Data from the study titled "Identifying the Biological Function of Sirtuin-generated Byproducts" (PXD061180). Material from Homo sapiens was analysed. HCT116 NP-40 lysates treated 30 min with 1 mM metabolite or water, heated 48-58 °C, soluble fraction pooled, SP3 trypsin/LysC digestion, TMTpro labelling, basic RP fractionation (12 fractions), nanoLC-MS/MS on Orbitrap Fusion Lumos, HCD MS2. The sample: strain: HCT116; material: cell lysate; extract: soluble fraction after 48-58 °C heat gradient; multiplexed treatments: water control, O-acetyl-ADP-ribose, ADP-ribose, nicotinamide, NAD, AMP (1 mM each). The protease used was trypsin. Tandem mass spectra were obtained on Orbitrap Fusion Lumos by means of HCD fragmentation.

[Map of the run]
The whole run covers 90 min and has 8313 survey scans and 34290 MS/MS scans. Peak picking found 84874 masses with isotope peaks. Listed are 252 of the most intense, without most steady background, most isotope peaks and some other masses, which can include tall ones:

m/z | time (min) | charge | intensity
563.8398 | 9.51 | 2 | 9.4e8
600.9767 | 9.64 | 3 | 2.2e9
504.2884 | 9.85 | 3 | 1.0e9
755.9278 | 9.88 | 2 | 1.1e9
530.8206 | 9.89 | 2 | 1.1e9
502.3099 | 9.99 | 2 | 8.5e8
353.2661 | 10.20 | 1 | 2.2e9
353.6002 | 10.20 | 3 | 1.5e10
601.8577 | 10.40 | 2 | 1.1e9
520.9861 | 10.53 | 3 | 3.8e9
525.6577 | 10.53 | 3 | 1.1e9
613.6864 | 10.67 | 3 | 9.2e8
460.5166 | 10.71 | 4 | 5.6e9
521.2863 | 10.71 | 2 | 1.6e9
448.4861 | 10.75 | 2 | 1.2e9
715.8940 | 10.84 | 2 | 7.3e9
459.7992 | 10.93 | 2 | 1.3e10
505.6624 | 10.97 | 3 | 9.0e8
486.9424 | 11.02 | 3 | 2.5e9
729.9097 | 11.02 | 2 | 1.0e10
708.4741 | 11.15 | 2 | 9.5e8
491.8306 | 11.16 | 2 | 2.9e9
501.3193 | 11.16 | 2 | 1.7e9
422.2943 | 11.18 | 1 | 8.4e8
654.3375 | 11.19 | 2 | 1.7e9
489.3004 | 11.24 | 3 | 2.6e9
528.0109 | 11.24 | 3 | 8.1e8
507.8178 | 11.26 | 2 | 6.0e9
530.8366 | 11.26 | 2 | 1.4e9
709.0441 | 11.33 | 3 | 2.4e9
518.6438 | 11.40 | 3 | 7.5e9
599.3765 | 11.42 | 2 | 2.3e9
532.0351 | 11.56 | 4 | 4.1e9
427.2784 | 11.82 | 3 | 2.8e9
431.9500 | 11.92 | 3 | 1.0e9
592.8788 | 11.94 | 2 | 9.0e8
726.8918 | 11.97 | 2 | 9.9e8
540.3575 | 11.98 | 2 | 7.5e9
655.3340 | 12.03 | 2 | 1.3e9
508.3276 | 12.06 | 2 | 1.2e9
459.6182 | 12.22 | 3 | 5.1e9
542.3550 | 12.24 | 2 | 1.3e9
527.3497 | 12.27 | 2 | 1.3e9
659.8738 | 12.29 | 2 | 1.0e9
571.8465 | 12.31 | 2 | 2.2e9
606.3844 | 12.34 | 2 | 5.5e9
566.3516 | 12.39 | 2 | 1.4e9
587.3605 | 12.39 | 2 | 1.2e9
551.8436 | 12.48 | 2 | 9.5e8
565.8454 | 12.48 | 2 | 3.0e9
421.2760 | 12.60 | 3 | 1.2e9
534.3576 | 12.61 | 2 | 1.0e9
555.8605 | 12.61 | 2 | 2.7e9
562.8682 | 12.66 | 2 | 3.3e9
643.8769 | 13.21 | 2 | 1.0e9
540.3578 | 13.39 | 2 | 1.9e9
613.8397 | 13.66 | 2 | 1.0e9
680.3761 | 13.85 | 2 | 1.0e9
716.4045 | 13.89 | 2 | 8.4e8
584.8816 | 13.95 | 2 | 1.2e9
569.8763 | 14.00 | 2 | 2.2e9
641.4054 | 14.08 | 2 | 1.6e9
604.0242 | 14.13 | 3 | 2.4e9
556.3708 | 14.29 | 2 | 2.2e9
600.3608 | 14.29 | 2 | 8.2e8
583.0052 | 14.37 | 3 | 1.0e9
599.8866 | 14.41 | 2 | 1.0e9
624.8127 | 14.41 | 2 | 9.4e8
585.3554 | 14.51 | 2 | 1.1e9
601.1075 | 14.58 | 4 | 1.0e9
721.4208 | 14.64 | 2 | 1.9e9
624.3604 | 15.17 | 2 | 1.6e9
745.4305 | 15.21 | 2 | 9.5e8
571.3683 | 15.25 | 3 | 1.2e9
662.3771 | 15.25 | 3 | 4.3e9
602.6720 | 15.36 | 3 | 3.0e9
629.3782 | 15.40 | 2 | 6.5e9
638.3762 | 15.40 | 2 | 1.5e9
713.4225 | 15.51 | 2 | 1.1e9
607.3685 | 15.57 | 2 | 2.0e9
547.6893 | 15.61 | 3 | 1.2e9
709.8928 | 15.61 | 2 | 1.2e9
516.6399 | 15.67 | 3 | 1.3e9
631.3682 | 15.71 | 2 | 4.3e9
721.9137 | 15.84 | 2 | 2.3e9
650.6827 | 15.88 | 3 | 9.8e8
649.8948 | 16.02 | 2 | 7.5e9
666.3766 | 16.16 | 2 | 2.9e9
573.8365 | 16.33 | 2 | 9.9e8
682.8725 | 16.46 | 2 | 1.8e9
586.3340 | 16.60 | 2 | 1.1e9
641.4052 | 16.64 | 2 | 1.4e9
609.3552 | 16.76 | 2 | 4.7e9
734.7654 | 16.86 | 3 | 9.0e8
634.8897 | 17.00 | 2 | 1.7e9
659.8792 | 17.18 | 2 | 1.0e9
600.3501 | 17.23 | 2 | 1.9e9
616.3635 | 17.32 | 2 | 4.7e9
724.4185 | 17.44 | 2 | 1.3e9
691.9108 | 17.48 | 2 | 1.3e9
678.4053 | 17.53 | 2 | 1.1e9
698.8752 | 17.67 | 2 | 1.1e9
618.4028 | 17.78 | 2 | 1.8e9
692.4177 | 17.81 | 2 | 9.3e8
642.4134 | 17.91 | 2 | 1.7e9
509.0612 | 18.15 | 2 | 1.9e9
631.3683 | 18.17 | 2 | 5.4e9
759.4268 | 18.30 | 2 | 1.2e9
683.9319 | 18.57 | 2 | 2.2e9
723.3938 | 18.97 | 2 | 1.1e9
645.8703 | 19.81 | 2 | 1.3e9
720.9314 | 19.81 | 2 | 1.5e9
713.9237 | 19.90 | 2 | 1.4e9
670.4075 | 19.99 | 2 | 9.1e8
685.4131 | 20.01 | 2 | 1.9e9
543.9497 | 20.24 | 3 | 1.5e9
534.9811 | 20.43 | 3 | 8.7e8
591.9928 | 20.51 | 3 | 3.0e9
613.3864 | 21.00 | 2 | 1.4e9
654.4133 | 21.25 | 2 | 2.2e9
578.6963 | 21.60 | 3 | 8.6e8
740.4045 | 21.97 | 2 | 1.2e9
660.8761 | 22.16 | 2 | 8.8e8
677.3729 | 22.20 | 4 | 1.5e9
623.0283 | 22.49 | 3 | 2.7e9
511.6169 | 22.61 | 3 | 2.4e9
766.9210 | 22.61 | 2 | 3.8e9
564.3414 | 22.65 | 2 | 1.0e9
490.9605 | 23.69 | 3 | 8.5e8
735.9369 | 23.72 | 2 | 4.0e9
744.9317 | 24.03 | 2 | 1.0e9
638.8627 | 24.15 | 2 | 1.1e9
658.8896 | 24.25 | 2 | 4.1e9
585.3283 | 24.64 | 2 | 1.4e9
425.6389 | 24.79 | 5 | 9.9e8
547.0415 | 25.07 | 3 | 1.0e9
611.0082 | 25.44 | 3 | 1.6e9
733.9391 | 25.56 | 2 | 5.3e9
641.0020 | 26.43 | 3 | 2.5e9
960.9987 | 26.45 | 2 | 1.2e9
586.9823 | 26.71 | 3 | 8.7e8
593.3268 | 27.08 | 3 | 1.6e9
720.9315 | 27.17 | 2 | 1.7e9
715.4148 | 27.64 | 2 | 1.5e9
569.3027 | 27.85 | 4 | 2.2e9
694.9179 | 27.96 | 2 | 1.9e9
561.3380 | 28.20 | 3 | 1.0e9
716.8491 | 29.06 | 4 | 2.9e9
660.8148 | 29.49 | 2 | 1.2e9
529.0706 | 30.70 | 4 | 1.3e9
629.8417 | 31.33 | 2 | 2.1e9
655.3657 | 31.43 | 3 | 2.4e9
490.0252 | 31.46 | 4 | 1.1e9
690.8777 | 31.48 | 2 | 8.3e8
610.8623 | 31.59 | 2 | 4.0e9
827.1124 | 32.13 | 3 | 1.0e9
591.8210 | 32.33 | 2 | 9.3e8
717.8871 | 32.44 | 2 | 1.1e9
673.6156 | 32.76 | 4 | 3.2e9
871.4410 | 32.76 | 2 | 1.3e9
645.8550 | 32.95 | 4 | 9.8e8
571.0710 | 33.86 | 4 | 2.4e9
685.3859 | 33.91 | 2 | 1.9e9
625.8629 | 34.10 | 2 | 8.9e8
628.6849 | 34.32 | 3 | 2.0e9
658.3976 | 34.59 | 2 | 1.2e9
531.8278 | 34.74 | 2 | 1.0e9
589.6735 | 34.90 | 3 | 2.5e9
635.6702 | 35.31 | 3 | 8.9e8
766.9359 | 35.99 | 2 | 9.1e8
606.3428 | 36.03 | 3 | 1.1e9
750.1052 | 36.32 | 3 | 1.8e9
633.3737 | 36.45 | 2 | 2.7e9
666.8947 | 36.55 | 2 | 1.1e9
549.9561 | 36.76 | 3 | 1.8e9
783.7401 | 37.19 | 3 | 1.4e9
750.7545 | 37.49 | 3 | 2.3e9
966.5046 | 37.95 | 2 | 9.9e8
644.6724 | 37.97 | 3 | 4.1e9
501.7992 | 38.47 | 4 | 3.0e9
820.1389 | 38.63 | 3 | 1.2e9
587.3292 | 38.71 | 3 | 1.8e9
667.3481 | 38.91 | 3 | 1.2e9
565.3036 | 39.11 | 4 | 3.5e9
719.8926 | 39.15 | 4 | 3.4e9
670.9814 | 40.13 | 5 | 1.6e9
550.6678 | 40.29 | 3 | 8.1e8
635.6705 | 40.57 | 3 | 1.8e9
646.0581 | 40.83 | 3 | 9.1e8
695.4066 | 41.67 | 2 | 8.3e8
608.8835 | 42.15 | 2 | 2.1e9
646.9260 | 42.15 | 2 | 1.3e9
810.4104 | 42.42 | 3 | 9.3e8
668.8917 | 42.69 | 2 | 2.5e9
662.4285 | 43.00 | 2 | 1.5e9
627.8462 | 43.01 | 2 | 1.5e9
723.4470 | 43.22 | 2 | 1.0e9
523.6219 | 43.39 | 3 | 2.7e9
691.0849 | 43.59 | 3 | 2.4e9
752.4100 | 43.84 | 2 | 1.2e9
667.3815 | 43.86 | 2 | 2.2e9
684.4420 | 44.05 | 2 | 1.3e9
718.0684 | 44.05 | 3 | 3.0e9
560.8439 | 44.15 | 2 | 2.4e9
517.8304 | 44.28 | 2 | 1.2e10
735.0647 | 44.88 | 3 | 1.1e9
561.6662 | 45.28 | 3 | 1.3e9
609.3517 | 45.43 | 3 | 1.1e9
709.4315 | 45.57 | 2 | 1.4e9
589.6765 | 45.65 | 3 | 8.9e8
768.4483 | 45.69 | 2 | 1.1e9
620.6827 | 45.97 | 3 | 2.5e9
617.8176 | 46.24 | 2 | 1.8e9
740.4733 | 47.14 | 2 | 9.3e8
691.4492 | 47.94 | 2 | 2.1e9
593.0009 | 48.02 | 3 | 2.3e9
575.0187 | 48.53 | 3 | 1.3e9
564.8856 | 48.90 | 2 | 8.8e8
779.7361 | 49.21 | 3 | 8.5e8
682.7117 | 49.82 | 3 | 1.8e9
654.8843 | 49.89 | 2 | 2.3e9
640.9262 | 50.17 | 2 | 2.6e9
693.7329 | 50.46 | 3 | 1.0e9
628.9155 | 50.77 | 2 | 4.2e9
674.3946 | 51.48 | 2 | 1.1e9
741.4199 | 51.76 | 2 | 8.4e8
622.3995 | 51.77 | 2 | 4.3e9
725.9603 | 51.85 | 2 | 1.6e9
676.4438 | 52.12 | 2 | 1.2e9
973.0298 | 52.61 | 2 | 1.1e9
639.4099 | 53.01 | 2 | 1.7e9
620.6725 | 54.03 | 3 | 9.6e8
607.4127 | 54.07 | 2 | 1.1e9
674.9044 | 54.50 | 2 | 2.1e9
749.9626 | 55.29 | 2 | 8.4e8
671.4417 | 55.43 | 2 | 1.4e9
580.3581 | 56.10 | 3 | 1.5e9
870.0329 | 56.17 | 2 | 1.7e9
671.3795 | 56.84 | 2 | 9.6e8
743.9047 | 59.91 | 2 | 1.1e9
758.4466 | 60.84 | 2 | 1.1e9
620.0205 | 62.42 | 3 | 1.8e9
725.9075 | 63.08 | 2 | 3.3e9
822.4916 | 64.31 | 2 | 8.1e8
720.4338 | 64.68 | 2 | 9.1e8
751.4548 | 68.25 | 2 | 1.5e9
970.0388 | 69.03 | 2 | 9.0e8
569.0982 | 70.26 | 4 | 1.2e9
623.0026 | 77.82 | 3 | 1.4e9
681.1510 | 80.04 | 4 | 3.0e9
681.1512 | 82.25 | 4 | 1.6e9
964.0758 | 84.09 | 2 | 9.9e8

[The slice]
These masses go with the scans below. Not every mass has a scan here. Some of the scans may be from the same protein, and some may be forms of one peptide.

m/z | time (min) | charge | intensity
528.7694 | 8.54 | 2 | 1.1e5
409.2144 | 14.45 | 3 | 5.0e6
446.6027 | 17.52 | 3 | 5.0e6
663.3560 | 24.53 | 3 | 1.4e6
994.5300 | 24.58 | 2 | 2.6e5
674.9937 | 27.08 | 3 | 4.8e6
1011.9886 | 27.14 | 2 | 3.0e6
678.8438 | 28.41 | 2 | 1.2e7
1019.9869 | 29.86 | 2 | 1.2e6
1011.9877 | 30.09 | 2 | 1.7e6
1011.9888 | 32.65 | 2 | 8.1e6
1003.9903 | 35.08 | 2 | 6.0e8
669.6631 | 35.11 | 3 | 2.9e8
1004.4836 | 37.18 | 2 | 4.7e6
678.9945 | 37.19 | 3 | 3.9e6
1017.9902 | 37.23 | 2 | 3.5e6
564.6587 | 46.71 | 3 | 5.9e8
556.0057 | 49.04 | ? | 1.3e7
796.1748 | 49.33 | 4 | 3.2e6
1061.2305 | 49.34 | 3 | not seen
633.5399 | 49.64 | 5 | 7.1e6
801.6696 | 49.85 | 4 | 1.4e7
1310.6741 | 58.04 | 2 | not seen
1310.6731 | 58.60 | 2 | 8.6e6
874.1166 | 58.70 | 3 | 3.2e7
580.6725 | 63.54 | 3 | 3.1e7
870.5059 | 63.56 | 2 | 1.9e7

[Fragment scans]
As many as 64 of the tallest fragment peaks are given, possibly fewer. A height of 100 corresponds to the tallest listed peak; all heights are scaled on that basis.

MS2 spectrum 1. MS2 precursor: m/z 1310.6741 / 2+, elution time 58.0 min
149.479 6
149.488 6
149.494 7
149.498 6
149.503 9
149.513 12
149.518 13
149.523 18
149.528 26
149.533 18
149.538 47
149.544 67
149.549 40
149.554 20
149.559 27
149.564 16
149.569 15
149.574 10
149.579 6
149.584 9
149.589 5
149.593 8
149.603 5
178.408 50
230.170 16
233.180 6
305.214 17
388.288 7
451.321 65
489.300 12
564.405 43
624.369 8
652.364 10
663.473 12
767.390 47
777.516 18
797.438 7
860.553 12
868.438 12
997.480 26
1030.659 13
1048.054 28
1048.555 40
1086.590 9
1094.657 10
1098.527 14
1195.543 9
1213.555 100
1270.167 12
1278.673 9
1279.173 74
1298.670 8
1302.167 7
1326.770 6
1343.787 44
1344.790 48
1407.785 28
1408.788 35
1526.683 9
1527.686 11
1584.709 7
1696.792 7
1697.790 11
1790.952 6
Assignments:
451.321,y1 +K(tmtpro)
564.405,y2 +L
663.473,y3 +V
777.516,y4 +N
1094.657,y7 +GLM(ox)
1407.785,y10 +PSE
489.300,b2 +(tmtpro)-PS
652.364,b3 +Y
767.390,b4 +D
868.438,b5 +T
997.480,b6 +E
1098.527,b7 +T
1213.555,b8 +D
1526.683,b11 +PSE
1696.792,b13 +GL
860.553,y5-CH4SO
1030.659,y7-CH4SO
1343.787,y10-CH4SO
1195.543,b8-H2O
624.369,a3
1278.673,parent-CH4SO++
1302.167,parent-NH3++
305.214,intact tag
1344.790,y10-CH4SO 13C
1408.788,y10 13C
1527.686,b11 13C
1697.790,b13 13C
Suggested sequence: (tmtpro)-PSYDTETDPSEGLM(ox)NVLK(tmtpro), probability 0.99
Source protein: Calcyclin-binding protein (CACYBP, Q9HB71)

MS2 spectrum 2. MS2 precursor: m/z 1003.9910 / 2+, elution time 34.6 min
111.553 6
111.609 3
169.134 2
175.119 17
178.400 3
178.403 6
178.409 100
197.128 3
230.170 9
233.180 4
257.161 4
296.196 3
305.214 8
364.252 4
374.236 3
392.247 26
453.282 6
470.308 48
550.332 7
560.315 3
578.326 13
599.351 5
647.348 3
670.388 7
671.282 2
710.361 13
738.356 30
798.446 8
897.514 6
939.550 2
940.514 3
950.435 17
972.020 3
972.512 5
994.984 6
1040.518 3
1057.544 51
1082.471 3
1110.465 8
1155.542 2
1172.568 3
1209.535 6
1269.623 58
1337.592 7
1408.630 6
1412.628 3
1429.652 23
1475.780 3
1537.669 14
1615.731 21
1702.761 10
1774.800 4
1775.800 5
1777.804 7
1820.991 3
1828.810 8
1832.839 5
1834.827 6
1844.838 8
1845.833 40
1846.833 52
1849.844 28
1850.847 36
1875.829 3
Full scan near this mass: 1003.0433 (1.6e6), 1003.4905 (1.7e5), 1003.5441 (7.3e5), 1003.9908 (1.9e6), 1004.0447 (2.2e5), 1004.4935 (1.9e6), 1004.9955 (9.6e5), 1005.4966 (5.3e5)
Assignments:
175.119,y1 +R
470.308,y4 +PVV
599.351,y5 +E
670.388,y6 +A
798.446,y7 +Q
897.514,y8 +V
1057.544,y9 +C(cam)
1172.568,y10 +D
1269.623,y11 +P
1429.652,y12 +C(cam)
1615.731,y13 +W
392.247,b1 +(tmtpro)-S
578.326,b2 +W
738.356,b3 +C(cam)
950.435,b5 +PD
1110.465,b6 +C(cam)
1209.535,b7 +V
1337.592,b8 +Q
1408.630,b9 +A
1537.669,b10 +E
257.161,y2-NH3
453.282,y4-NH3
1040.518,y9-NH3
1155.542,y10-NH3
1412.628,y12-NH3
560.315,b2-H2O
364.252,a1
550.332,a2
710.361,a3
1082.471,a6
994.984,parent-H2O++
169.134,internal PV-CO
197.128,internal PV
296.196,internal PVV
671.282,internal PDC(cam)VQA
305.214,intact tag
Suggested sequence: (tmtpro)-SWC(cam)PDC(cam)VQAEPVVR, probability 0.99
Source protein: Thioredoxin domain-containing protein 17 (TXNDC17, Q9BRA2)

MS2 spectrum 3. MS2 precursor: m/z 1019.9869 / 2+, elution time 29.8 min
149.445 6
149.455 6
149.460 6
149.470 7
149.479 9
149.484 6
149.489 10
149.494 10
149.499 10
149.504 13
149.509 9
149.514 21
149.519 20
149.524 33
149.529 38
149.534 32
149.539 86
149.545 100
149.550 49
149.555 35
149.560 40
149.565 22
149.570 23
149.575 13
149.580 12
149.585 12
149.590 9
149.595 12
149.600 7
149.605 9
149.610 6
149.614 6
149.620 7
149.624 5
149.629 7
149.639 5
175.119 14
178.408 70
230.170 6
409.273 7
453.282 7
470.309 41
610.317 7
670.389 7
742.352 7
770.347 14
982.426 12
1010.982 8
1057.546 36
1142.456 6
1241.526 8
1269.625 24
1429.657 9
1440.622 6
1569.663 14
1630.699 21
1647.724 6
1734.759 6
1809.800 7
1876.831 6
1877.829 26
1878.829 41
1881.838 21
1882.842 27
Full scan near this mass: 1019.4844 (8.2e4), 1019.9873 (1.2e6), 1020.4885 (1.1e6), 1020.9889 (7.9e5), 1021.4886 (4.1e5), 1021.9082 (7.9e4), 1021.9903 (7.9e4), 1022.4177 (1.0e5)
Against scan 2, this peptide measures about 31.99 Da heavier. The peaks in common include scan 2's y1, y4, y6, y9, y11 and y12. Shifted by that mass: scan 2's b2 to 610.317, b3 to 770.347, b5 to 982.426, b6 to 1142.456, b7 to 1241.526.
Assignments:
175.119,y1 +R
470.309,y4 +PVV
670.389,y6 +AE
1057.546,y9 +C(cam)VQ
1269.625,y11 +PD
1429.657,y12 +C(cam)
1647.724,y13 +W(diox)
610.317,b2 +(tmtpro)-SW(diox)
770.347,b3 +C(cam)
982.426,b5 +PD
1142.456,b6 +C(cam)
1241.526,b7 +V
1440.622,b9 +QA
1569.663,b10 +E
453.282,y4-NH3
1630.699,y13-NH3
742.352,a3
1010.982,parent-H2O++
Suggested sequence: (tmtpro)-SW(diox)C(cam)PDC(cam)VQAEPVVR, probability 0.90
Source protein: Thioredoxin domain-containing protein 17 (TXNDC17, Q9BRA2)

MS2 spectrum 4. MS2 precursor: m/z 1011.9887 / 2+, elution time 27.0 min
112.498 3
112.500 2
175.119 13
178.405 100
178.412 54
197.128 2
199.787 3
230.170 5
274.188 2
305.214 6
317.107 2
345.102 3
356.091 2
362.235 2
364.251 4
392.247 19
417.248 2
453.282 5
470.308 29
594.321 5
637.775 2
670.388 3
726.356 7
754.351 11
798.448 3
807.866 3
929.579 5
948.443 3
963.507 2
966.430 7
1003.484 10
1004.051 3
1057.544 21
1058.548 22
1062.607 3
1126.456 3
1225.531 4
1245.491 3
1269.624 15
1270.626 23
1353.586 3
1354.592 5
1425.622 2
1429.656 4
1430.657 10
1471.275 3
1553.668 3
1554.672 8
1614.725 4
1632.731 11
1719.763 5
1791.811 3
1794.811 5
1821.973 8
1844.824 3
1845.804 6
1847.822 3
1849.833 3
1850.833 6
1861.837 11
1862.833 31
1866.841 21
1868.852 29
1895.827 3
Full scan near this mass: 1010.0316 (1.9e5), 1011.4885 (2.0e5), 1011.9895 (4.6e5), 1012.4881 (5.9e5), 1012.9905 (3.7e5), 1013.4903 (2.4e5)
Relative to scan 2, the neutral mass is about 16.00 Da heavier. Shared peaks include scan 2's b1, y1, y4, y6, y7, y9, y11 and y12. Moved by the same mass: scan 2's b2 to 594.321, b3 to 754.351, b5 to 966.430, b6 to 1126.456, b7 to 1225.531.
Assignments:
175.119,y1 +R
274.188,y2 +V
470.308,y4 +PV
670.388,y6 +AE
798.448,y7 +Q
1057.544,y9 +C(cam)V
1269.624,y11 +PD
1429.656,y12 +C(cam)
392.247,b1 +(tmtpro)-S
594.321,b2 +W(ox)
754.351,b3 +C(cam)
966.430,b5 +PD
1126.456,b6 +C(cam)
1225.531,b7 +V
1353.586,b8 +Q
1553.668,b10 +AE
453.282,y4-NH3
364.251,a1
726.356,a3
1003.484,parent-NH3++
305.214,intact tag
1058.548,y9 13C
1270.626,y11 13C
Suggested sequence: (tmtpro)-SW(ox)C(cam)PDC(cam)VQAEPVVR, probability 0.90
Source protein: Thioredoxin domain-containing protein 17 (TXNDC17, Q9BRA2)

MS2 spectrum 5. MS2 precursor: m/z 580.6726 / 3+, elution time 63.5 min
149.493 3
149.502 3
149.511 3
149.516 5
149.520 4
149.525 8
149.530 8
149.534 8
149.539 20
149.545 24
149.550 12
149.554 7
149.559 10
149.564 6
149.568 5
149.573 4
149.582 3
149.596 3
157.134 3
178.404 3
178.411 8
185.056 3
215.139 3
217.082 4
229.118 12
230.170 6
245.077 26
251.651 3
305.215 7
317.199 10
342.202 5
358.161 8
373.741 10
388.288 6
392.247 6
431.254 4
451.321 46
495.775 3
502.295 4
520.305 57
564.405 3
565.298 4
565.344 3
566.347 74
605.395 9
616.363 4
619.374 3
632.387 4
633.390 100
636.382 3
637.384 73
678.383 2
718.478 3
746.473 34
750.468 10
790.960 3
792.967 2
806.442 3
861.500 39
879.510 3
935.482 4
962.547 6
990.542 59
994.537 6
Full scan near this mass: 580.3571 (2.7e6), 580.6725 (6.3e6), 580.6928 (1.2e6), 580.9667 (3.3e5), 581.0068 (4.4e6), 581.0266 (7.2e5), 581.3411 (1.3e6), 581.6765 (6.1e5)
Assignments:
451.321,y1 +K(tmtpro)
566.347,y2 +D
637.384,y3 +A
750.468,y4 +L
879.510,y5 +E
994.537,y6 +D
392.247,b1 +(tmtpro)-S
520.305,b2 +Q
633.390,b3 +L
746.473,b4 +I
861.500,b5 +D
990.542,b6 +E
619.374,y3-H2O
431.254,y5-H2O++
502.295,b2-H2O
616.363,b3-NH3
605.395,a3
718.478,a4
962.547,a6
217.082,internal DE-CO
229.118,internal ID
245.077,internal DE
342.202,internal LID
358.161,internal IDE
305.215,intact tag
Suggested sequence: (tmtpro)-SQLIDELADK(tmtpro), probability 0.99
Source protein: Cohesin subunit SA-2 (STAG2, Q8N3U4)

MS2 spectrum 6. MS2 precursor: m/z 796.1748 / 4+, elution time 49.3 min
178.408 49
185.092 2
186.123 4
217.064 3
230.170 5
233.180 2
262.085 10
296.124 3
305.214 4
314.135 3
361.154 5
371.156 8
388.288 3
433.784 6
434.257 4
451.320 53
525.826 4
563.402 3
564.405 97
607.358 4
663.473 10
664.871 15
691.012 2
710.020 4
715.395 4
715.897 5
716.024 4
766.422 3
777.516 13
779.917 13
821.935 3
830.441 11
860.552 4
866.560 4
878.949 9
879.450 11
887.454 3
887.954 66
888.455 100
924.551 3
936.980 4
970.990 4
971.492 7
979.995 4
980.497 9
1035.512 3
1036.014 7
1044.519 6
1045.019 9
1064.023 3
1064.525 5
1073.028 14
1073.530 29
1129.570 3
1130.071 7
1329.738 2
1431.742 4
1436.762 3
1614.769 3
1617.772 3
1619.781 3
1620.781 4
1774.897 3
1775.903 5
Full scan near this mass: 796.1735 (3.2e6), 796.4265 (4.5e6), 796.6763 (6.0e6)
Against scan 1, this peptide measures about 561.34 Da heavier. Shared peaks include scan 1's y1, y2, y3 and y4. Moved by the same mass: scan 1's b8 to 1774.897 (b10 here).
Assignments:
451.320,y1 +K(tmtpro)
564.405,y2 +L
663.473,y3 +V
777.516,y4 +N
924.551,y5 +M(ox)
434.257,b1 +(tmtpro)-E
866.560,b2 +K(tmtpro)
433.784,b2++
525.826,b4++ +PS
607.358,b5++ +Y
664.871,b6++ +D
715.395,b7++ +T
779.917,b8++ +E
830.441,b9++ +T
1774.897,b10 +D
887.954,b10++
979.995,b12++ +PS
1044.519,b13++ +E
1073.028,b14++ +G
1129.570,b15++ +L
860.552,y5-CH4SO
878.949,b10-H2O++
970.990,b12-H2O++
971.492,b12-NH3++
1035.512,b13-H2O++
1036.014,b13-NH3++
1064.023,b14-H2O++
1064.525,b14-NH3++
185.092,internal PS
262.085,internal M(ox)N
296.124,internal TDP-H2O
314.135,internal TDP
361.154,internal M(ox)NV
371.156,internal PSEG
305.214,intact tag
715.897,b7++ 13C
879.450,b10-H2O++ 13C
888.455,b10++ 13C
980.497,b12++ 13C
1045.019,b13++ 13C
1073.530,b14++ 13C
1130.071,b15++ 13C
1775.903,b10 13C
Suggested sequence: (tmtpro)-EK(tmtpro)PSYDTETDPSEGLM(ox)NVLK(tmtpro), probability 0.99
Source protein: Calcyclin-binding protein (CACYBP, Q9HB71)

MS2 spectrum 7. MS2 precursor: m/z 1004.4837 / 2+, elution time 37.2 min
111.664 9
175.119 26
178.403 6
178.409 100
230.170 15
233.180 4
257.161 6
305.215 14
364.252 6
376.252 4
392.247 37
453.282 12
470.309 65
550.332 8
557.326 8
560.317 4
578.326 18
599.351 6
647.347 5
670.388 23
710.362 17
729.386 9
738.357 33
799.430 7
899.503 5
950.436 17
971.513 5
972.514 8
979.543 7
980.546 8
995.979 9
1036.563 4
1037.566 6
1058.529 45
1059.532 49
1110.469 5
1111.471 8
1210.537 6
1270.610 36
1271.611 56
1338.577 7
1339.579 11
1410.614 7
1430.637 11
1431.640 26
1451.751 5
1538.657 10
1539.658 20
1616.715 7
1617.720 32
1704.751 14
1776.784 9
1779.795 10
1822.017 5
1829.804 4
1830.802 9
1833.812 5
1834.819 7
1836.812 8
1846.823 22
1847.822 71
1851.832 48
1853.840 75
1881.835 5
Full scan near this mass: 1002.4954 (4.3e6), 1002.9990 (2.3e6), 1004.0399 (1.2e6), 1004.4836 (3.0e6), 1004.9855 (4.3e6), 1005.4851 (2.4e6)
Compared with scan 2, this peptide measures about 0.99 Da heavier. The peaks in common include scan 2's b2, b3, b5, b6, y1, y4, y5 and y6. Shifted by that mass: that scan's b8 to 1338.577, b10 to 1538.657, y7 to 799.430, y9 to 1058.529, y11 to 1270.610.
Assignments:
175.119,y1 +R
470.309,y4 +PVV
599.351,y5 +E
670.388,y6 +A
799.430,y7 +Q(deam)
1058.529,y9 +C(cam)V
1270.610,y11 +PD
1430.637,y12 +C(cam)
1616.715,y13 +W
392.247,b1 +(tmtpro)-S
578.326,b2 +W
738.357,b3 +C(cam)
950.436,b5 +PD
1110.469,b6 +C(cam)
1338.577,b8 +VQ(deam)
1538.657,b10 +AE
257.161,y2-NH3
453.282,y4-NH3
560.317,b2-H2O
364.252,a1
550.332,a2
710.362,a3
305.215,intact tag
1059.532,y9 13C
1271.611,y11 13C
1339.579,b8 13C
Suggested sequence: (tmtpro)-SWC(cam)PDC(cam)VQ(deam)AEPVVR, probability 0.99
Source protein: Thioredoxin domain-containing protein 17 (TXNDC17, Q9BRA2)

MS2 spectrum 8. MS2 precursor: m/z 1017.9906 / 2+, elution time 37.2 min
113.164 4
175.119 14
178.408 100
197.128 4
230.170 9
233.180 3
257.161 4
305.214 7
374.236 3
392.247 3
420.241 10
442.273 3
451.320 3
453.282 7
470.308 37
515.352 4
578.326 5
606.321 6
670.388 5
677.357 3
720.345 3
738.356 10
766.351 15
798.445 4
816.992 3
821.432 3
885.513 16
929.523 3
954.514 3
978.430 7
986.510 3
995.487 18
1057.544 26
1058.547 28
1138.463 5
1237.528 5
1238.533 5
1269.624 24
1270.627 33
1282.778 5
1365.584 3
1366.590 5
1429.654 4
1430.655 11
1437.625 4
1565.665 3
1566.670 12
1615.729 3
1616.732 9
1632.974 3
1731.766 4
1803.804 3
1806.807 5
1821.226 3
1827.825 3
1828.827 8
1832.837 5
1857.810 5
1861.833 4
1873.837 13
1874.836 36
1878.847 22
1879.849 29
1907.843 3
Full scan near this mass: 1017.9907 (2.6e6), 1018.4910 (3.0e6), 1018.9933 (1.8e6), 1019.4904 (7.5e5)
Relative to scan 2, the neutral mass is about 28.00 Da heavier. Recurring here: scan 2's y1, y4, y6, y7, y9, y11, y12 and y13. Moved by the same mass: scan 2's b1 to 420.241, b2 to 606.321, b3 to 766.351, b5 to 978.430, b6 to 1138.463.
Assignments:
175.119,y1 +R
470.308,y4 +PVV
670.388,y6 +AE
798.445,y7 +Q
1057.544,y9 +C(cam)V
1269.624,y11 +PD
1429.654,y12 +C(cam)
1615.729,y13 +W
420.241,b1 +(tmtpro)-S(fo)
606.321,b2 +W
766.351,b3 +C(cam)
978.430,b5 +PD
1138.463,b6 +C(cam)
1237.528,b7 +V
1365.584,b8 +Q
1565.665,b10 +AE
257.161,y2-NH3
453.282,y4-NH3
392.247,a1
578.326,a2
738.356,a3
305.214,intact tag
1058.547,y9 13C
1238.533,b7 13C
1270.627,y11 13C
Suggested sequence: (tmtpro)-S(fo)WC(cam)PDC(cam)VQAEPVVR, probability 0.90
Source protein: Thioredoxin domain-containing protein 17 (TXNDC17, Q9BRA2)

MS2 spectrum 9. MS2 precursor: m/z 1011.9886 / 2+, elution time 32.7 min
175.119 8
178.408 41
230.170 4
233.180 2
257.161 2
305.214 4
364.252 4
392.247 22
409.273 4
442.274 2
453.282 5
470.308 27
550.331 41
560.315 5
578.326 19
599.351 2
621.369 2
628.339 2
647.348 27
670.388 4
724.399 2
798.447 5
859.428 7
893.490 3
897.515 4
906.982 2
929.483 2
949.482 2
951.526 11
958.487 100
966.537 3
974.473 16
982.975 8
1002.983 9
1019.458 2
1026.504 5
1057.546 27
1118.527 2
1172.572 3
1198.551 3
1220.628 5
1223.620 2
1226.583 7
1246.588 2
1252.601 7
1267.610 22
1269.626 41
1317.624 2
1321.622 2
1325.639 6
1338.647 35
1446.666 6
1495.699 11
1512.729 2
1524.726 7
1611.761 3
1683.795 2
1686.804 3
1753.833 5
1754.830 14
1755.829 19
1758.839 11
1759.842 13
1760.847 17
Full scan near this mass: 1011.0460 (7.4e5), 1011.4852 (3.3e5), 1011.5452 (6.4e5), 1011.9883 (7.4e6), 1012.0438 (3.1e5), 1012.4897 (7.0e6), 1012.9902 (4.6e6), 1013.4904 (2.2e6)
The same precursor as scan 4, but 6 min later. The peaks in common include scan 4's b1, y1, y4, y6, y7, y9 and y11.
Assignments:
175.119,y1 +R
470.308,y4 +PVV
599.351,y5 +E
670.388,y6 +A
798.447,y7 +Q
897.515,y8 +V
1057.546,y9 +C(cam)
1172.572,y10 +D
1269.626,y11 +P
392.247,b1 +(tmtpro)-S
257.161,y2-NH3
453.282,y4-NH3
1252.601,y11-NH3
364.252,a1
1002.983,parent-H2O++
305.214,intact tag
Suggested sequence: (tmtpro)-SW(ox)C(cam)PDC(cam)VQAEPVVR, probability 0.60; alternatively (tmtpro)-SWC(cam)P(ox)DC(cam)VQAEPVVR, probability 0.15
Source protein: Thioredoxin domain-containing protein 17 (TXNDC17, Q9BRA2), if the peptide is right

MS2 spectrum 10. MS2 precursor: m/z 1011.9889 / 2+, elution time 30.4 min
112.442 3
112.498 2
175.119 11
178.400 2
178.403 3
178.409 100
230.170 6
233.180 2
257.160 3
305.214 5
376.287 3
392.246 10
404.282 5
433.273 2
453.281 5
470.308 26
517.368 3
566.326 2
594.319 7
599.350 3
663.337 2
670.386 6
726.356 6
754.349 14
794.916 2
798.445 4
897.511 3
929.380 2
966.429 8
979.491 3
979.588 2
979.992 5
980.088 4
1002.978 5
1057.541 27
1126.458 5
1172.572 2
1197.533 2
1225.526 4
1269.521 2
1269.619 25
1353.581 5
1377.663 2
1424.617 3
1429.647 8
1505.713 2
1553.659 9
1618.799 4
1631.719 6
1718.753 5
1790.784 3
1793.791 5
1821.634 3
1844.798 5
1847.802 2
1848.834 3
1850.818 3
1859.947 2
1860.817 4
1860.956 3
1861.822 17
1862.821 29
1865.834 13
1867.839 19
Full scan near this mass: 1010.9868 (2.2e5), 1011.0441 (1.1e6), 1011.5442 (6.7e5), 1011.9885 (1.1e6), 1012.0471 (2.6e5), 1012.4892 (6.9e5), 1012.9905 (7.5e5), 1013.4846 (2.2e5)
The same precursor as scan 4, but 3 min later. Shared peaks include that scan's b10, y1, y4, y6, y7, y9, y11 and y12.
Assignments:
175.119,y1 +R
470.308,y4 +PVV
599.350,y5 +E
670.386,y6 +A
798.445,y7 +Q
897.511,y8 +V
1057.541,y9 +C(cam)
1172.572,y10 +D
1269.619,y11 +P
1429.647,y12 +C(cam)
1631.719,y13 +W(ox)
392.246,b1 +(tmtpro)-S
594.319,b2 +W(ox)
754.349,b3 +C(cam)
966.429,b5 +PD
1126.458,b6 +C(cam)
1225.526,b7 +V
1353.581,b8 +Q
1424.617,b9 +A
1553.659,b10 +E
1848.834,b13 +PVV
257.160,y2-NH3
453.281,y4-NH3
566.326,a2
726.356,a3
1197.533,a7
1002.978,parent-H2O++
305.214,intact tag
Suggested sequence: (tmtpro)-SW(ox)C(cam)PDC(cam)VQAEPVVR, probability 0.90
Source protein: Thioredoxin domain-containing protein 17 (TXNDC17, Q9BRA2)

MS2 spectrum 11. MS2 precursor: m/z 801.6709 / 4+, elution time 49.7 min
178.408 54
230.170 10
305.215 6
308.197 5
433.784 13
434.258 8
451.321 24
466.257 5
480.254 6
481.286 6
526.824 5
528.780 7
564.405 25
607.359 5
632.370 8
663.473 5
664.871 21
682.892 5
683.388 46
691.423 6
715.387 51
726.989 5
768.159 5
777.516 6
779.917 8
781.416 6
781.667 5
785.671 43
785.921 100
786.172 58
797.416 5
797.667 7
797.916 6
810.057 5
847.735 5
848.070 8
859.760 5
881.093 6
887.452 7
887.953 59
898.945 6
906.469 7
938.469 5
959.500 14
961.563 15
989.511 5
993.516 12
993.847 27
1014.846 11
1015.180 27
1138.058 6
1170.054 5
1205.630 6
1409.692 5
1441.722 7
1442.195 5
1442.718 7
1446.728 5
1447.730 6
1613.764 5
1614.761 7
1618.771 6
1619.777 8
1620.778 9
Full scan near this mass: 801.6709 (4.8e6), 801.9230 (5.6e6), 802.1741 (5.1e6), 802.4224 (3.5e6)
Against scan 6, the neutral mass is about 21.98 Da heavier. Recurring here: that scan's b5++, b6++, b8++, b10++, y1, y2, y3 and y4.
Assignments:
451.321,y1 +K(tmtpro)
564.405,y2 +L
663.473,y3 +V
777.516,y4 +N
938.469,y14++
434.258,b1 +(tmtpro)-E
433.784,b2++ +K(tmtpro)
607.359,b5++ +PSY
664.871,b6++ +D
779.917,b8++ +TE
887.953,b10++ +TD
906.469,y14-CH4SO++
785.671,parent-CH4SO++++
797.416,parent-NH3++++
305.215,intact tag
785.921,parent-CH4SO++++ 13C
786.172,parent-CH4SO++++ 13C2
797.667,parent-NH3++++ 13C
797.916,parent-NH3++++ 13C2
Suggested sequence: (tmtpro)-EK(tmtpro)PSYDTETDPSEGLM(ox)NVLK(tmtpro) with a sodium ion in place of a proton (+21.982 Da); the site is not settled, probability 0.90
Source protein: Calcyclin-binding protein (CACYBP, Q9HB71)

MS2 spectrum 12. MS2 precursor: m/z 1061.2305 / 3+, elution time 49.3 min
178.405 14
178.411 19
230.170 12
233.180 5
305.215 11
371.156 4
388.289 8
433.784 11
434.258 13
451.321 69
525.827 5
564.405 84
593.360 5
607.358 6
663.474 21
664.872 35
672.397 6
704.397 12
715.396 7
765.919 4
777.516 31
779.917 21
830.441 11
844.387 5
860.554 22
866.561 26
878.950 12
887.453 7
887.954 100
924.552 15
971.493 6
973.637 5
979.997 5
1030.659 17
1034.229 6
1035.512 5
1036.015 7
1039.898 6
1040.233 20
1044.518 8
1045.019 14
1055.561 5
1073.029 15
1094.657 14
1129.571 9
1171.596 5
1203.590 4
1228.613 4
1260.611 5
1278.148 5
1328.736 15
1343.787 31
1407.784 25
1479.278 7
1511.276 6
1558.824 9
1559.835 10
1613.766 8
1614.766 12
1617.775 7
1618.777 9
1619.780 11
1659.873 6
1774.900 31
Same neutral mass as scan 6, at another charge and at about the same time. Recurring here: that scan's b13++, b14++, b15++, y1, y2, y3, y4 and y5.
Assignments:
451.321,y1 +K(tmtpro)
564.405,y2 +L
663.474,y3 +V
777.516,y4 +N
924.552,y5 +M(ox)
1094.657,y7 +GL
1407.784,y10 +PSE
704.397,y10++
434.258,b1 +(tmtpro)-E
866.561,b2 +K(tmtpro)
433.784,b2++
525.827,b4++ +PS
607.358,b5++ +Y
1328.736,b6 +D
664.872,b6++
715.396,b7++ +T
1558.824,b8 +E
779.917,b8++
1659.873,b9 +T
830.441,b9++
1774.900,b10 +D
887.954,b10++
979.997,b12++ +PS
1044.518,b13++ +E
1073.029,b14++ +G
1129.571,b15++ +L
860.554,y5-CH4SO
973.637,y6-CH4SO
1030.659,y7-CH4SO
1343.787,y10-CH4SO
672.397,y10-CH4SO++
878.950,b10-H2O++
1035.512,b13-H2O++
1036.015,b13-NH3++
1039.898,parent-CH4SO+++
1055.561,parent-NH3+++
371.156,internal PSEG
305.215,intact tag
1045.019,b13++ 13C
1559.835,b8 13C
Suggested sequence: (tmtpro)-EK(tmtpro)PSYDTETDPSEGLM(ox)NVLK(tmtpro), probability 0.99
Source protein: Calcyclin-binding protein (CACYBP, Q9HB71)

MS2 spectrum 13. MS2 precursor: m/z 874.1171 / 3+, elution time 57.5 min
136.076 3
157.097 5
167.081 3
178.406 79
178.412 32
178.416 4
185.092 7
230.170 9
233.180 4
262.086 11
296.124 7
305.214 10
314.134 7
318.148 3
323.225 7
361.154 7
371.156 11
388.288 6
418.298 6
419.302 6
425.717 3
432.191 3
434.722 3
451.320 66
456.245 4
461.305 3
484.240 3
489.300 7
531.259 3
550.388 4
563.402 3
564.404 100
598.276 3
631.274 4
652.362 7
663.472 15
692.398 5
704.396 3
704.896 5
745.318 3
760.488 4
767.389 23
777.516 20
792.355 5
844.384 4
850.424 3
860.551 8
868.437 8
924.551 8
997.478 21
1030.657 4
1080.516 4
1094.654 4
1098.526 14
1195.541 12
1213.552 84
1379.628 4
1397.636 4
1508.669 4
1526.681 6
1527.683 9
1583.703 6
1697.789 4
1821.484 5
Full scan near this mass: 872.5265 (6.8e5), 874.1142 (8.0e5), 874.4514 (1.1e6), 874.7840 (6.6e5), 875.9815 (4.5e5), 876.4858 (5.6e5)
Same neutral mass as scan 1, at another charge. Recurring here: that scan's b7, b8, b11, y1, y2, y3, y4 and y7.
Assignments:
451.320,y1 +K(tmtpro)
564.404,y2 +L
663.472,y3 +V
777.516,y4 +N
924.551,y5 +M(ox)
1094.654,y7 +GL
704.396,y10++ +PSE
489.300,b2 +(tmtpro)-PS
652.362,b3 +Y
767.389,b4 +D
868.437,b5 +T
997.478,b6 +E
1098.526,b7 +T
1213.552,b8 +D
1397.636,b10 +PS
1526.681,b11 +E
1583.703,b12 +G
760.488,y4-NH3
860.551,y5-CH4SO
1030.657,y7-CH4SO
850.424,b5-H2O
1080.516,b7-H2O
1195.541,b8-H2O
1379.628,b10-H2O
1508.669,b11-H2O
461.305,a2
157.097,internal PS-CO
167.081,internal PS-H2O
185.092,internal PS
262.086,internal M(ox)N
296.124,internal TDP-H2O
314.134,internal TDP
318.148,internal GLM(ox)
361.154,internal M(ox)NV
371.156,internal PSEG
432.191,internal GLM(ox)N
484.240,internal PSEGL
631.274,internal PSEGLM(ox)
136.076,imm. Y
305.214,intact tag
704.896,y10++ 13C
1527.683,b11 13C
Suggested sequence: (tmtpro)-PSYDTETDPSEGLM(ox)NVLK(tmtpro), probability 0.99
Source protein: Calcyclin-binding protein (CACYBP, Q9HB71)

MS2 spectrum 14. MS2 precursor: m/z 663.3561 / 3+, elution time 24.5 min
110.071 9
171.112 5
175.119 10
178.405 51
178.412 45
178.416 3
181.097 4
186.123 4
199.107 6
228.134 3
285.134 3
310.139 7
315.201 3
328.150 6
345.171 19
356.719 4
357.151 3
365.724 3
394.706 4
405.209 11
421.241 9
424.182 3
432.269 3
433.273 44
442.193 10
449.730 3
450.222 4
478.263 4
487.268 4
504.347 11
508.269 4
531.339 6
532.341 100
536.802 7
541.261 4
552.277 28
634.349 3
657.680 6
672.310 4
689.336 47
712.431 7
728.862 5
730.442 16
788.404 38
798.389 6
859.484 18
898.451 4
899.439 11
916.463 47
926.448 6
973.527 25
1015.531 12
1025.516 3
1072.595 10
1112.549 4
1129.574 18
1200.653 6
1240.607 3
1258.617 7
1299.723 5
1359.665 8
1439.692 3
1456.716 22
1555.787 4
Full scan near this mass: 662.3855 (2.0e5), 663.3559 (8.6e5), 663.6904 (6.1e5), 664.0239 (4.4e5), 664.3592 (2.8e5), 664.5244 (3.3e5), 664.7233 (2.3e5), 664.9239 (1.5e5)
Assignments:
175.119,y1 +R
405.209,y3 +TE
552.277,y4 +F
689.336,y5 +H
345.171,y5++
788.404,y6 +V
394.706,y6++
916.463,y7 +Q
1015.531,y8 +V
508.269,y8++
1129.574,y9 +N
1258.617,y10 +E
1359.665,y11 +T
1456.716,y12 +P
728.862,y12++
1555.787,y13 +V
433.273,b1 +(tmtpro)-Q
532.341,b2 +V
730.442,b4 +PT
859.484,b5 +E
973.527,b6 +N
1072.595,b7 +V
1200.653,b8 +Q
1299.723,b9 +V
672.310,y5-NH3
898.451,y7-H2O
899.439,y7-NH3
449.730,y7-H2O++
450.222,y7-NH3++
1112.549,y9-NH3
1240.607,y10-H2O
1439.692,y12-NH3
712.431,b4-H2O
504.347,a2
657.680,parent-NH3+++
171.112,internal PT-CO
181.097,internal PT-H2O
199.107,internal PT
228.134,internal VQ
285.134,internal HF
310.139,internal PTE-H2O
328.150,internal PTE
442.193,internal PTEN
541.261,internal PTENV
110.071,imm. H
Suggested sequence: (tmtpro)-QVPTENVQVHFTER, probability 0.99
Source protein: Calcyclin-binding protein (CACYBP, Q9HB71)

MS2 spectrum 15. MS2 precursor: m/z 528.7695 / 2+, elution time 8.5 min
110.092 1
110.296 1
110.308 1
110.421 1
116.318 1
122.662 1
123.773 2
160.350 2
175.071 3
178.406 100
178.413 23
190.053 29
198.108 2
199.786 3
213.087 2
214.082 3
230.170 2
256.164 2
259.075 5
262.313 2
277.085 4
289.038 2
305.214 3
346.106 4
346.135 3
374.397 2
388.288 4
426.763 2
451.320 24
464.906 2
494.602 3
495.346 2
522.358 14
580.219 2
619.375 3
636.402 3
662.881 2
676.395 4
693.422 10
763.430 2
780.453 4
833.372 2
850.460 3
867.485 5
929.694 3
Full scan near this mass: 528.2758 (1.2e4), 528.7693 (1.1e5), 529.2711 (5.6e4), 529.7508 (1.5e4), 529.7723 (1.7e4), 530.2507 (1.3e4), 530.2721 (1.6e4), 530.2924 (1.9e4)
Assignments:
451.320,y1 +K(tmtpro)
522.358,y2 +A
636.402,y3 +N
693.422,y4 +G
780.453,y5 +S
867.485,y6 +S
190.053,b1 +(ac)-M(ox)
277.085,b2 +S
619.375,y3-NH3
676.395,y4-NH3
763.430,y5-NH3
850.460,y6-NH3
213.087,b2-CH4SO
259.075,b2-H2O
346.106,b3-H2O
346.135,internal SSGN
305.214,intact tag
Suggested sequence: (ac)-M(ox)SSGNAK(tmtpro), probability 0.99
Source protein: Peroxiredoxin-1 (PRDX1, Q06830)

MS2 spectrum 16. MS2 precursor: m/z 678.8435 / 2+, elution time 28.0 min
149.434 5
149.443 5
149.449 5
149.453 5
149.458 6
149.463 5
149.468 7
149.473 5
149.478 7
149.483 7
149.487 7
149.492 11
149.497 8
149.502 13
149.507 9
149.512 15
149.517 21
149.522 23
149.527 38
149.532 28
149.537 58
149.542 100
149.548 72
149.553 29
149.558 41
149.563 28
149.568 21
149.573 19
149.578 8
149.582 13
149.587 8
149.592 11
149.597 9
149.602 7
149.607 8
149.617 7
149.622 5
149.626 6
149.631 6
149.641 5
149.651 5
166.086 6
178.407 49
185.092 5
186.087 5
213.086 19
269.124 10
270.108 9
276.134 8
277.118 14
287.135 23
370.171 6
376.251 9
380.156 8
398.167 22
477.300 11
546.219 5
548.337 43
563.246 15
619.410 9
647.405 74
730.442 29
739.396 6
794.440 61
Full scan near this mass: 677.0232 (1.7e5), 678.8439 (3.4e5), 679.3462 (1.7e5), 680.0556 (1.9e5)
Assignments:
166.086,y1 +F
563.246,y5
376.251,b1 +(tmtpro)-A
477.300,b2 +T
548.337,b3 +A
647.405,b4 +V
794.440,b5 +M(ox)
276.134,y2-H2O
277.118,y2-NH3
546.219,y5-NH3
730.442,b5-CH4SO
619.410,a4
270.108,internal PDG
398.167,internal PDGQ
Suggested sequence: (tmtpro)-ATAVM(ox)PDGQF, probability 0.99
Source protein: Peroxiredoxin-1 (PRDX1, Q06830)

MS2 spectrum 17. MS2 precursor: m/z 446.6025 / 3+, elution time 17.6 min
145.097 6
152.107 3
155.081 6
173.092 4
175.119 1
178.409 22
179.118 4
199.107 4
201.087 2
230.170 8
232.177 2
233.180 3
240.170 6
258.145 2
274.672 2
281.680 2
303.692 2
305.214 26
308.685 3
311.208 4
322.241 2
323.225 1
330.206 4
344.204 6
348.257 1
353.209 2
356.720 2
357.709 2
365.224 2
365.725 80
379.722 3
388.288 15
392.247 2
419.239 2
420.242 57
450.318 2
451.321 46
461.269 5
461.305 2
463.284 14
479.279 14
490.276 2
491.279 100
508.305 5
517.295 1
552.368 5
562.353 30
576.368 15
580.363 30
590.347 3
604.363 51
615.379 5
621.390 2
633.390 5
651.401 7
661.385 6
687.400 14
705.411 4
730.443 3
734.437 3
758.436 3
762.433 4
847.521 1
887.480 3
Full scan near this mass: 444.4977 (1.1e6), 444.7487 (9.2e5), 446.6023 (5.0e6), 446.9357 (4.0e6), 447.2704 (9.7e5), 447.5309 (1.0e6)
Assignments:
451.321,y1 +K(tmtpro)
580.363,y2 +E
651.401,y3 +A
734.437,y4 +T(-h2o)
847.521,y5 +L
420.242,b1 +(tmtpro)-D
491.279,b2 +A
604.363,b3 +L
687.400,b4 +T(-h2o)
758.436,b5 +A
887.480,b6 +E
562.353,y2-H2O
281.680,y2-H2O++
633.390,y3-H2O
392.247,a1
463.284,a2
576.368,a3
730.443,a5
155.081,internal T(-h2o)A
173.092,internal AE-CO
201.087,internal AE
305.214,intact tag
Suggested sequence: (tmtpro)-DALT(-h2o)AEK(tmtpro), probability 0.80
Source protein: Calcyclin-binding protein (CACYBP, Q9HB71), if the peptide is right

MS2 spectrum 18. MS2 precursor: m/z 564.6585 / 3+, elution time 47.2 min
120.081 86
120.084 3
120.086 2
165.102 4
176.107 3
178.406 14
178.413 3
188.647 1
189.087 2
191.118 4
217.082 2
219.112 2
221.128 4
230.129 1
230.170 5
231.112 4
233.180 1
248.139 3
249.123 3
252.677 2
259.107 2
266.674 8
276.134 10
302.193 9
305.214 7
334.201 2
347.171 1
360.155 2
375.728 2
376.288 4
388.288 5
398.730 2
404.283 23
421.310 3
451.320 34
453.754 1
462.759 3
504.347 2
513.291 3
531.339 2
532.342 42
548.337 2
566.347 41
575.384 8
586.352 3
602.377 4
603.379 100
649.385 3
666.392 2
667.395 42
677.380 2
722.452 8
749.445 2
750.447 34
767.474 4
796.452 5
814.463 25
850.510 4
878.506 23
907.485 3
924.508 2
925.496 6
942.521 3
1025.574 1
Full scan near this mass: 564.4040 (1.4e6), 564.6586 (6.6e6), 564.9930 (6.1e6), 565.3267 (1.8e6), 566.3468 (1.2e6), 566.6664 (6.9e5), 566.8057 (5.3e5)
Assignments:
451.320,y1 +K(tmtpro)
566.347,y2 +D
667.395,y3 +T
334.201,y3++
814.463,y4 +F
942.521,y5 +Q
404.283,b1 +(tmtpro)-V
532.342,b2 +Q
603.379,b3 +A
750.447,b4 +F
878.506,b5 +Q
1025.574,b6 +F
548.337,y2-H2O
649.385,y3-H2O
796.452,y4-H2O
398.730,y4-H2O++
924.508,y5-H2O
925.496,y5-NH3
462.759,y5-H2O++
586.352,b3-NH3
376.288,a1
504.347,a2
575.384,a3
722.452,a4
850.510,a5
189.087,internal TD-CO
191.118,internal AF-CO
217.082,internal TD
219.112,internal AF
221.128,internal FT-CO
231.112,internal FT-H2O
248.139,internal FQ-CO
249.123,internal FT
276.134,internal FQ
347.171,internal QAF
120.081,imm. F
305.214,intact tag
Suggested sequence: (tmtpro)-VQAFQFTDK(tmtpro), probability 0.99
Source protein: Peroxiredoxin-1 (PRDX1, Q06830)

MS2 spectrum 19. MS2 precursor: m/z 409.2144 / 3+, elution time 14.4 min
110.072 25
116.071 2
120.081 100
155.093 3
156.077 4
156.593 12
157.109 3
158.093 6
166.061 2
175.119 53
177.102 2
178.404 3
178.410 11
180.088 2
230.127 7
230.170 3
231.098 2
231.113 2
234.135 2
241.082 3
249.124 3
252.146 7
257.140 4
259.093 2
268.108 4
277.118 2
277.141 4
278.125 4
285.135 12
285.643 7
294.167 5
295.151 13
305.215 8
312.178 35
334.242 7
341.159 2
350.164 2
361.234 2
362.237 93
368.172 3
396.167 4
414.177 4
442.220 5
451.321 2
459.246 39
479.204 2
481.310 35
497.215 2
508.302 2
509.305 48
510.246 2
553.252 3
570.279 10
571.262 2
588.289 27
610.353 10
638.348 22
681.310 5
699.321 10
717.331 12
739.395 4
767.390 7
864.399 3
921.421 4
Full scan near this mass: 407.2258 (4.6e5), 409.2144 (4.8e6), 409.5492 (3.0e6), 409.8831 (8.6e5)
Assignments:
175.119,y1 +R
312.178,y2 +H
156.593,y2++
459.246,y3 +F
230.127,y3++
588.289,y4 +E
717.331,y5 +E
864.399,y6 +F
362.237,b1 +(tmtpro)-G
509.305,b2 +F
638.348,b3 +E
767.390,b4 +E
157.109,y1-H2O
158.093,y1-NH3
294.167,y2-H2O
295.151,y2-NH3
442.220,y3-NH3
570.279,y4-H2O
571.262,y4-NH3
285.643,y4-H2O++
699.321,y5-H2O
350.164,y5-H2O++
334.242,a1
481.310,a2
610.353,a3
739.395,a4
231.098,internal EE-CO
241.082,internal EE-H2O
249.124,internal FE-CO
257.140,internal FH-CO
259.093,internal EE
277.118,internal FE
285.135,internal FH
396.167,internal EFH-H2O
414.177,internal EFH
110.072,imm. H
120.081,imm. F
305.215,intact tag
Suggested sequence: (tmtpro)-GFEEFHR, probability 0.99
Source protein: Thioredoxin domain-containing protein 17 (TXNDC17, Q9BRA2)

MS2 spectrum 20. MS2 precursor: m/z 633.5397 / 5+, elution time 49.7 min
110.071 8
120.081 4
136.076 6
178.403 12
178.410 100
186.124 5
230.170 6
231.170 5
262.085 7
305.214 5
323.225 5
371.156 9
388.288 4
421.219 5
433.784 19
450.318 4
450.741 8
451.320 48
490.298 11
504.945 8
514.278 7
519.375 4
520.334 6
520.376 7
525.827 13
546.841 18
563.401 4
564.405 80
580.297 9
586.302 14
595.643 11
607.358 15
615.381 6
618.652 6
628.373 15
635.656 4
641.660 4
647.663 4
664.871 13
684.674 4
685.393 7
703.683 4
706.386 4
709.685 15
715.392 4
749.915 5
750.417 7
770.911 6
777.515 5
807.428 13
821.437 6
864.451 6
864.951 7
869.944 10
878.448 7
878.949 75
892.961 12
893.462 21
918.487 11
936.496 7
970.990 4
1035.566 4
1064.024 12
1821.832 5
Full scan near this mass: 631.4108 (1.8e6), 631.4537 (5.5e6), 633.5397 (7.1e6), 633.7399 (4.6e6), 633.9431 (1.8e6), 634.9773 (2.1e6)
Assignments:
451.320,y1 +K(tmtpro)
564.405,y2 +L
777.515,y4 +NV
433.784,b2++ +(tmtpro)-EK(tmtpro)
525.827,b4++ +PS
607.358,b5++ +Y
664.871,b6++ +D
706.386,b7++ +T(-h2o)
770.911,b8++ +E
821.437,b9++ +T
878.949,b10++ +D
970.990,b12++ +PS
1064.024,b14++ +EG
869.944,b10-H2O++
262.085,internal M(ox)N
371.156,internal PSEG
136.076,imm. Y
305.214,intact tag
Suggested sequence: (tmtpro)-EK(tmtpro)PSYDT(-h2o)ETDPSEGLM(ox)NVLK(tmtpro), probability 0.50; alternatively (tmtpro)-EK(tmtpro)PSYDTE(-h2o)TDPSEGLM(ox)NVLK(tmtpro), probability 0.30; alternatively (tmtpro)-EK(tmtpro)PSYDTET(-h2o)DPSEGLM(ox)NVLK(tmtpro), probability 0.05
Source protein: Calcyclin-binding protein (CACYBP, Q9HB71)

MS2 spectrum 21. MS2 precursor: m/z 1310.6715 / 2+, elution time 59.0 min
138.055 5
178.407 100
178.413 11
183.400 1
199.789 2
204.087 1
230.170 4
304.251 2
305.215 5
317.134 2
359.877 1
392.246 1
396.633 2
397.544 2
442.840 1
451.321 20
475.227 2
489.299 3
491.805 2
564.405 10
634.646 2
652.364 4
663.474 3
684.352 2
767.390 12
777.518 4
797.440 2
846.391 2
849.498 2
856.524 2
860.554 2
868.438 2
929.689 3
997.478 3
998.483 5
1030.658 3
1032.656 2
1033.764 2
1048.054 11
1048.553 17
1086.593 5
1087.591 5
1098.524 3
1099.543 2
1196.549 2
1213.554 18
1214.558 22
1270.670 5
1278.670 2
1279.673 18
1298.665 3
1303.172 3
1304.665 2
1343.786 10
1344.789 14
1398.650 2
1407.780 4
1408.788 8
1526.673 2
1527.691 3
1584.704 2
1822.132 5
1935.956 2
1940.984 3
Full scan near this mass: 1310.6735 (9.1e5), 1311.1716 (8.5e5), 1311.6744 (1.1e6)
Same neutral mass as scan 13, in a different charge state, but 2 min later. Shared peaks include scan 13's b6, b7, b8, b11, y1, y2, y3 and y4.
Assignments:
451.321,y1 +K(tmtpro)
564.405,y2 +L
663.474,y3 +V
777.518,y4 +N
1407.780,y10
489.299,b2 +(tmtpro)-PS
652.364,b3 +Y
767.390,b4 +D
868.438,b5 +T
997.478,b6 +E
1098.524,b7 +T
1213.554,b8 +D
1526.673,b11 +PSE
860.554,y5-CH4SO
1030.658,y7-CH4SO
1343.786,y10-CH4SO
1278.670,parent-CH4SO++
305.215,intact tag
1214.558,b8 13C
1344.789,y10-CH4SO 13C
Suggested sequence: (tmtpro)-PSYDTETDPSEGLM(ox)NVLK(tmtpro), probability 0.99
Source protein: Calcyclin-binding protein (CACYBP, Q9HB71)

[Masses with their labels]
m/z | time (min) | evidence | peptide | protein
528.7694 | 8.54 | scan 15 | (ac)-M(ox)SSGNAK(tmtpro) | PRDX1
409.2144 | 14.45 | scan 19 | (tmtpro)-GFEEFHR | TXNDC17
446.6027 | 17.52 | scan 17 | (tmtpro)-DALT(-h2o)AEK(tmtpro) (uncertain) | CACYBP, if the peptide is right
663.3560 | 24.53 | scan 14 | (tmtpro)-QVPTENVQVHFTER | CACYBP
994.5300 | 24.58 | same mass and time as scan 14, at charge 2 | (tmtpro)-QVPTENVQVHFTER | CACYBP
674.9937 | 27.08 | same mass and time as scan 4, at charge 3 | (tmtpro)-SW(ox)C(cam)PDC(cam)VQAEPVVR | TXNDC17
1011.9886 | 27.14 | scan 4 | (tmtpro)-SW(ox)C(cam)PDC(cam)VQAEPVVR | TXNDC17
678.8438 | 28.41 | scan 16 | (tmtpro)-ATAVM(ox)PDGQF | PRDX1
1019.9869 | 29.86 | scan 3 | (tmtpro)-SW(diox)C(cam)PDC(cam)VQAEPVVR | TXNDC17
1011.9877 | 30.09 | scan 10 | (tmtpro)-SW(ox)C(cam)PDC(cam)VQAEPVVR | TXNDC17
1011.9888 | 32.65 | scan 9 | (tmtpro)-SW(ox)C(cam)PDC(cam)VQAEPVVR (uncertain) | TXNDC17, if the peptide is right
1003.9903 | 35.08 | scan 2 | (tmtpro)-SWC(cam)PDC(cam)VQAEPVVR | TXNDC17
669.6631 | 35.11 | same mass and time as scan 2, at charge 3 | (tmtpro)-SWC(cam)PDC(cam)VQAEPVVR | TXNDC17
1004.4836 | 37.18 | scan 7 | (tmtpro)-SWC(cam)PDC(cam)VQ(deam)AEPVVR | TXNDC17
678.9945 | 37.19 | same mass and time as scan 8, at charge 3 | (tmtpro)-S(fo)WC(cam)PDC(cam)VQAEPVVR | TXNDC17
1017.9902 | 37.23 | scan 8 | (tmtpro)-S(fo)WC(cam)PDC(cam)VQAEPVVR | TXNDC17
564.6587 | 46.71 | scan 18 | (tmtpro)-VQAFQFTDK(tmtpro) | PRDX1
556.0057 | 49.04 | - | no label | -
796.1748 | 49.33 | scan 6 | (tmtpro)-EK(tmtpro)PSYDTETDPSEGLM(ox)NVLK(tmtpro) | CACYBP
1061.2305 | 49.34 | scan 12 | (tmtpro)-EK(tmtpro)PSYDTETDPSEGLM(ox)NVLK(tmtpro) | CACYBP
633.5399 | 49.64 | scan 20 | (tmtpro)-EK(tmtpro)PSYDT(-h2o)ETDPSEGLM(ox)NVLK(tmtpro) (site uncertain) | CACYBP
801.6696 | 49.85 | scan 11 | (tmtpro)-EK(tmtpro)PSYDTETDPSEGLM(ox)NVLK(tmtpro) + a sodium ion in place of a proton (+21.982 Da) (site open) | CACYBP
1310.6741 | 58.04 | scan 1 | (tmtpro)-PSYDTETDPSEGLM(ox)NVLK(tmtpro) | CACYBP
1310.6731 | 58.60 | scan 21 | (tmtpro)-PSYDTETDPSEGLM(ox)NVLK(tmtpro) | CACYBP
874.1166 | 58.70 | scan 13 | (tmtpro)-PSYDTETDPSEGLM(ox)NVLK(tmtpro) | CACYBP
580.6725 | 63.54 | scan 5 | (tmtpro)-SQLIDELADK(tmtpro) | STAG2
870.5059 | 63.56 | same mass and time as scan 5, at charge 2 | (tmtpro)-SQLIDELADK(tmtpro) | STAG2

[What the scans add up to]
- Scans 1, 6, 11, 12, 13, 14, 20 and 21: 3 peptides of Calcyclin-binding protein (CACYBP, Q9HB71). These scans cover residues 98-111 and 177-196 of its 228 residues. Scan 17 may belong here too.
- Scans 2, 3, 4, 7, 8, 10 and 19: 2 peptides of Thioredoxin domain-containing protein 17 (TXNDC17, Q9BRA2). These scans cover residues 11-17 and 41-54 of its 123 residues. Scan 9 may belong here too.
- Scans 15, 16 and 18: 3 peptides of Peroxiredoxin-1 (PRDX1, Q06830). These scans cover residues 1-7, 17-26 and 160-168 of its 199 residues.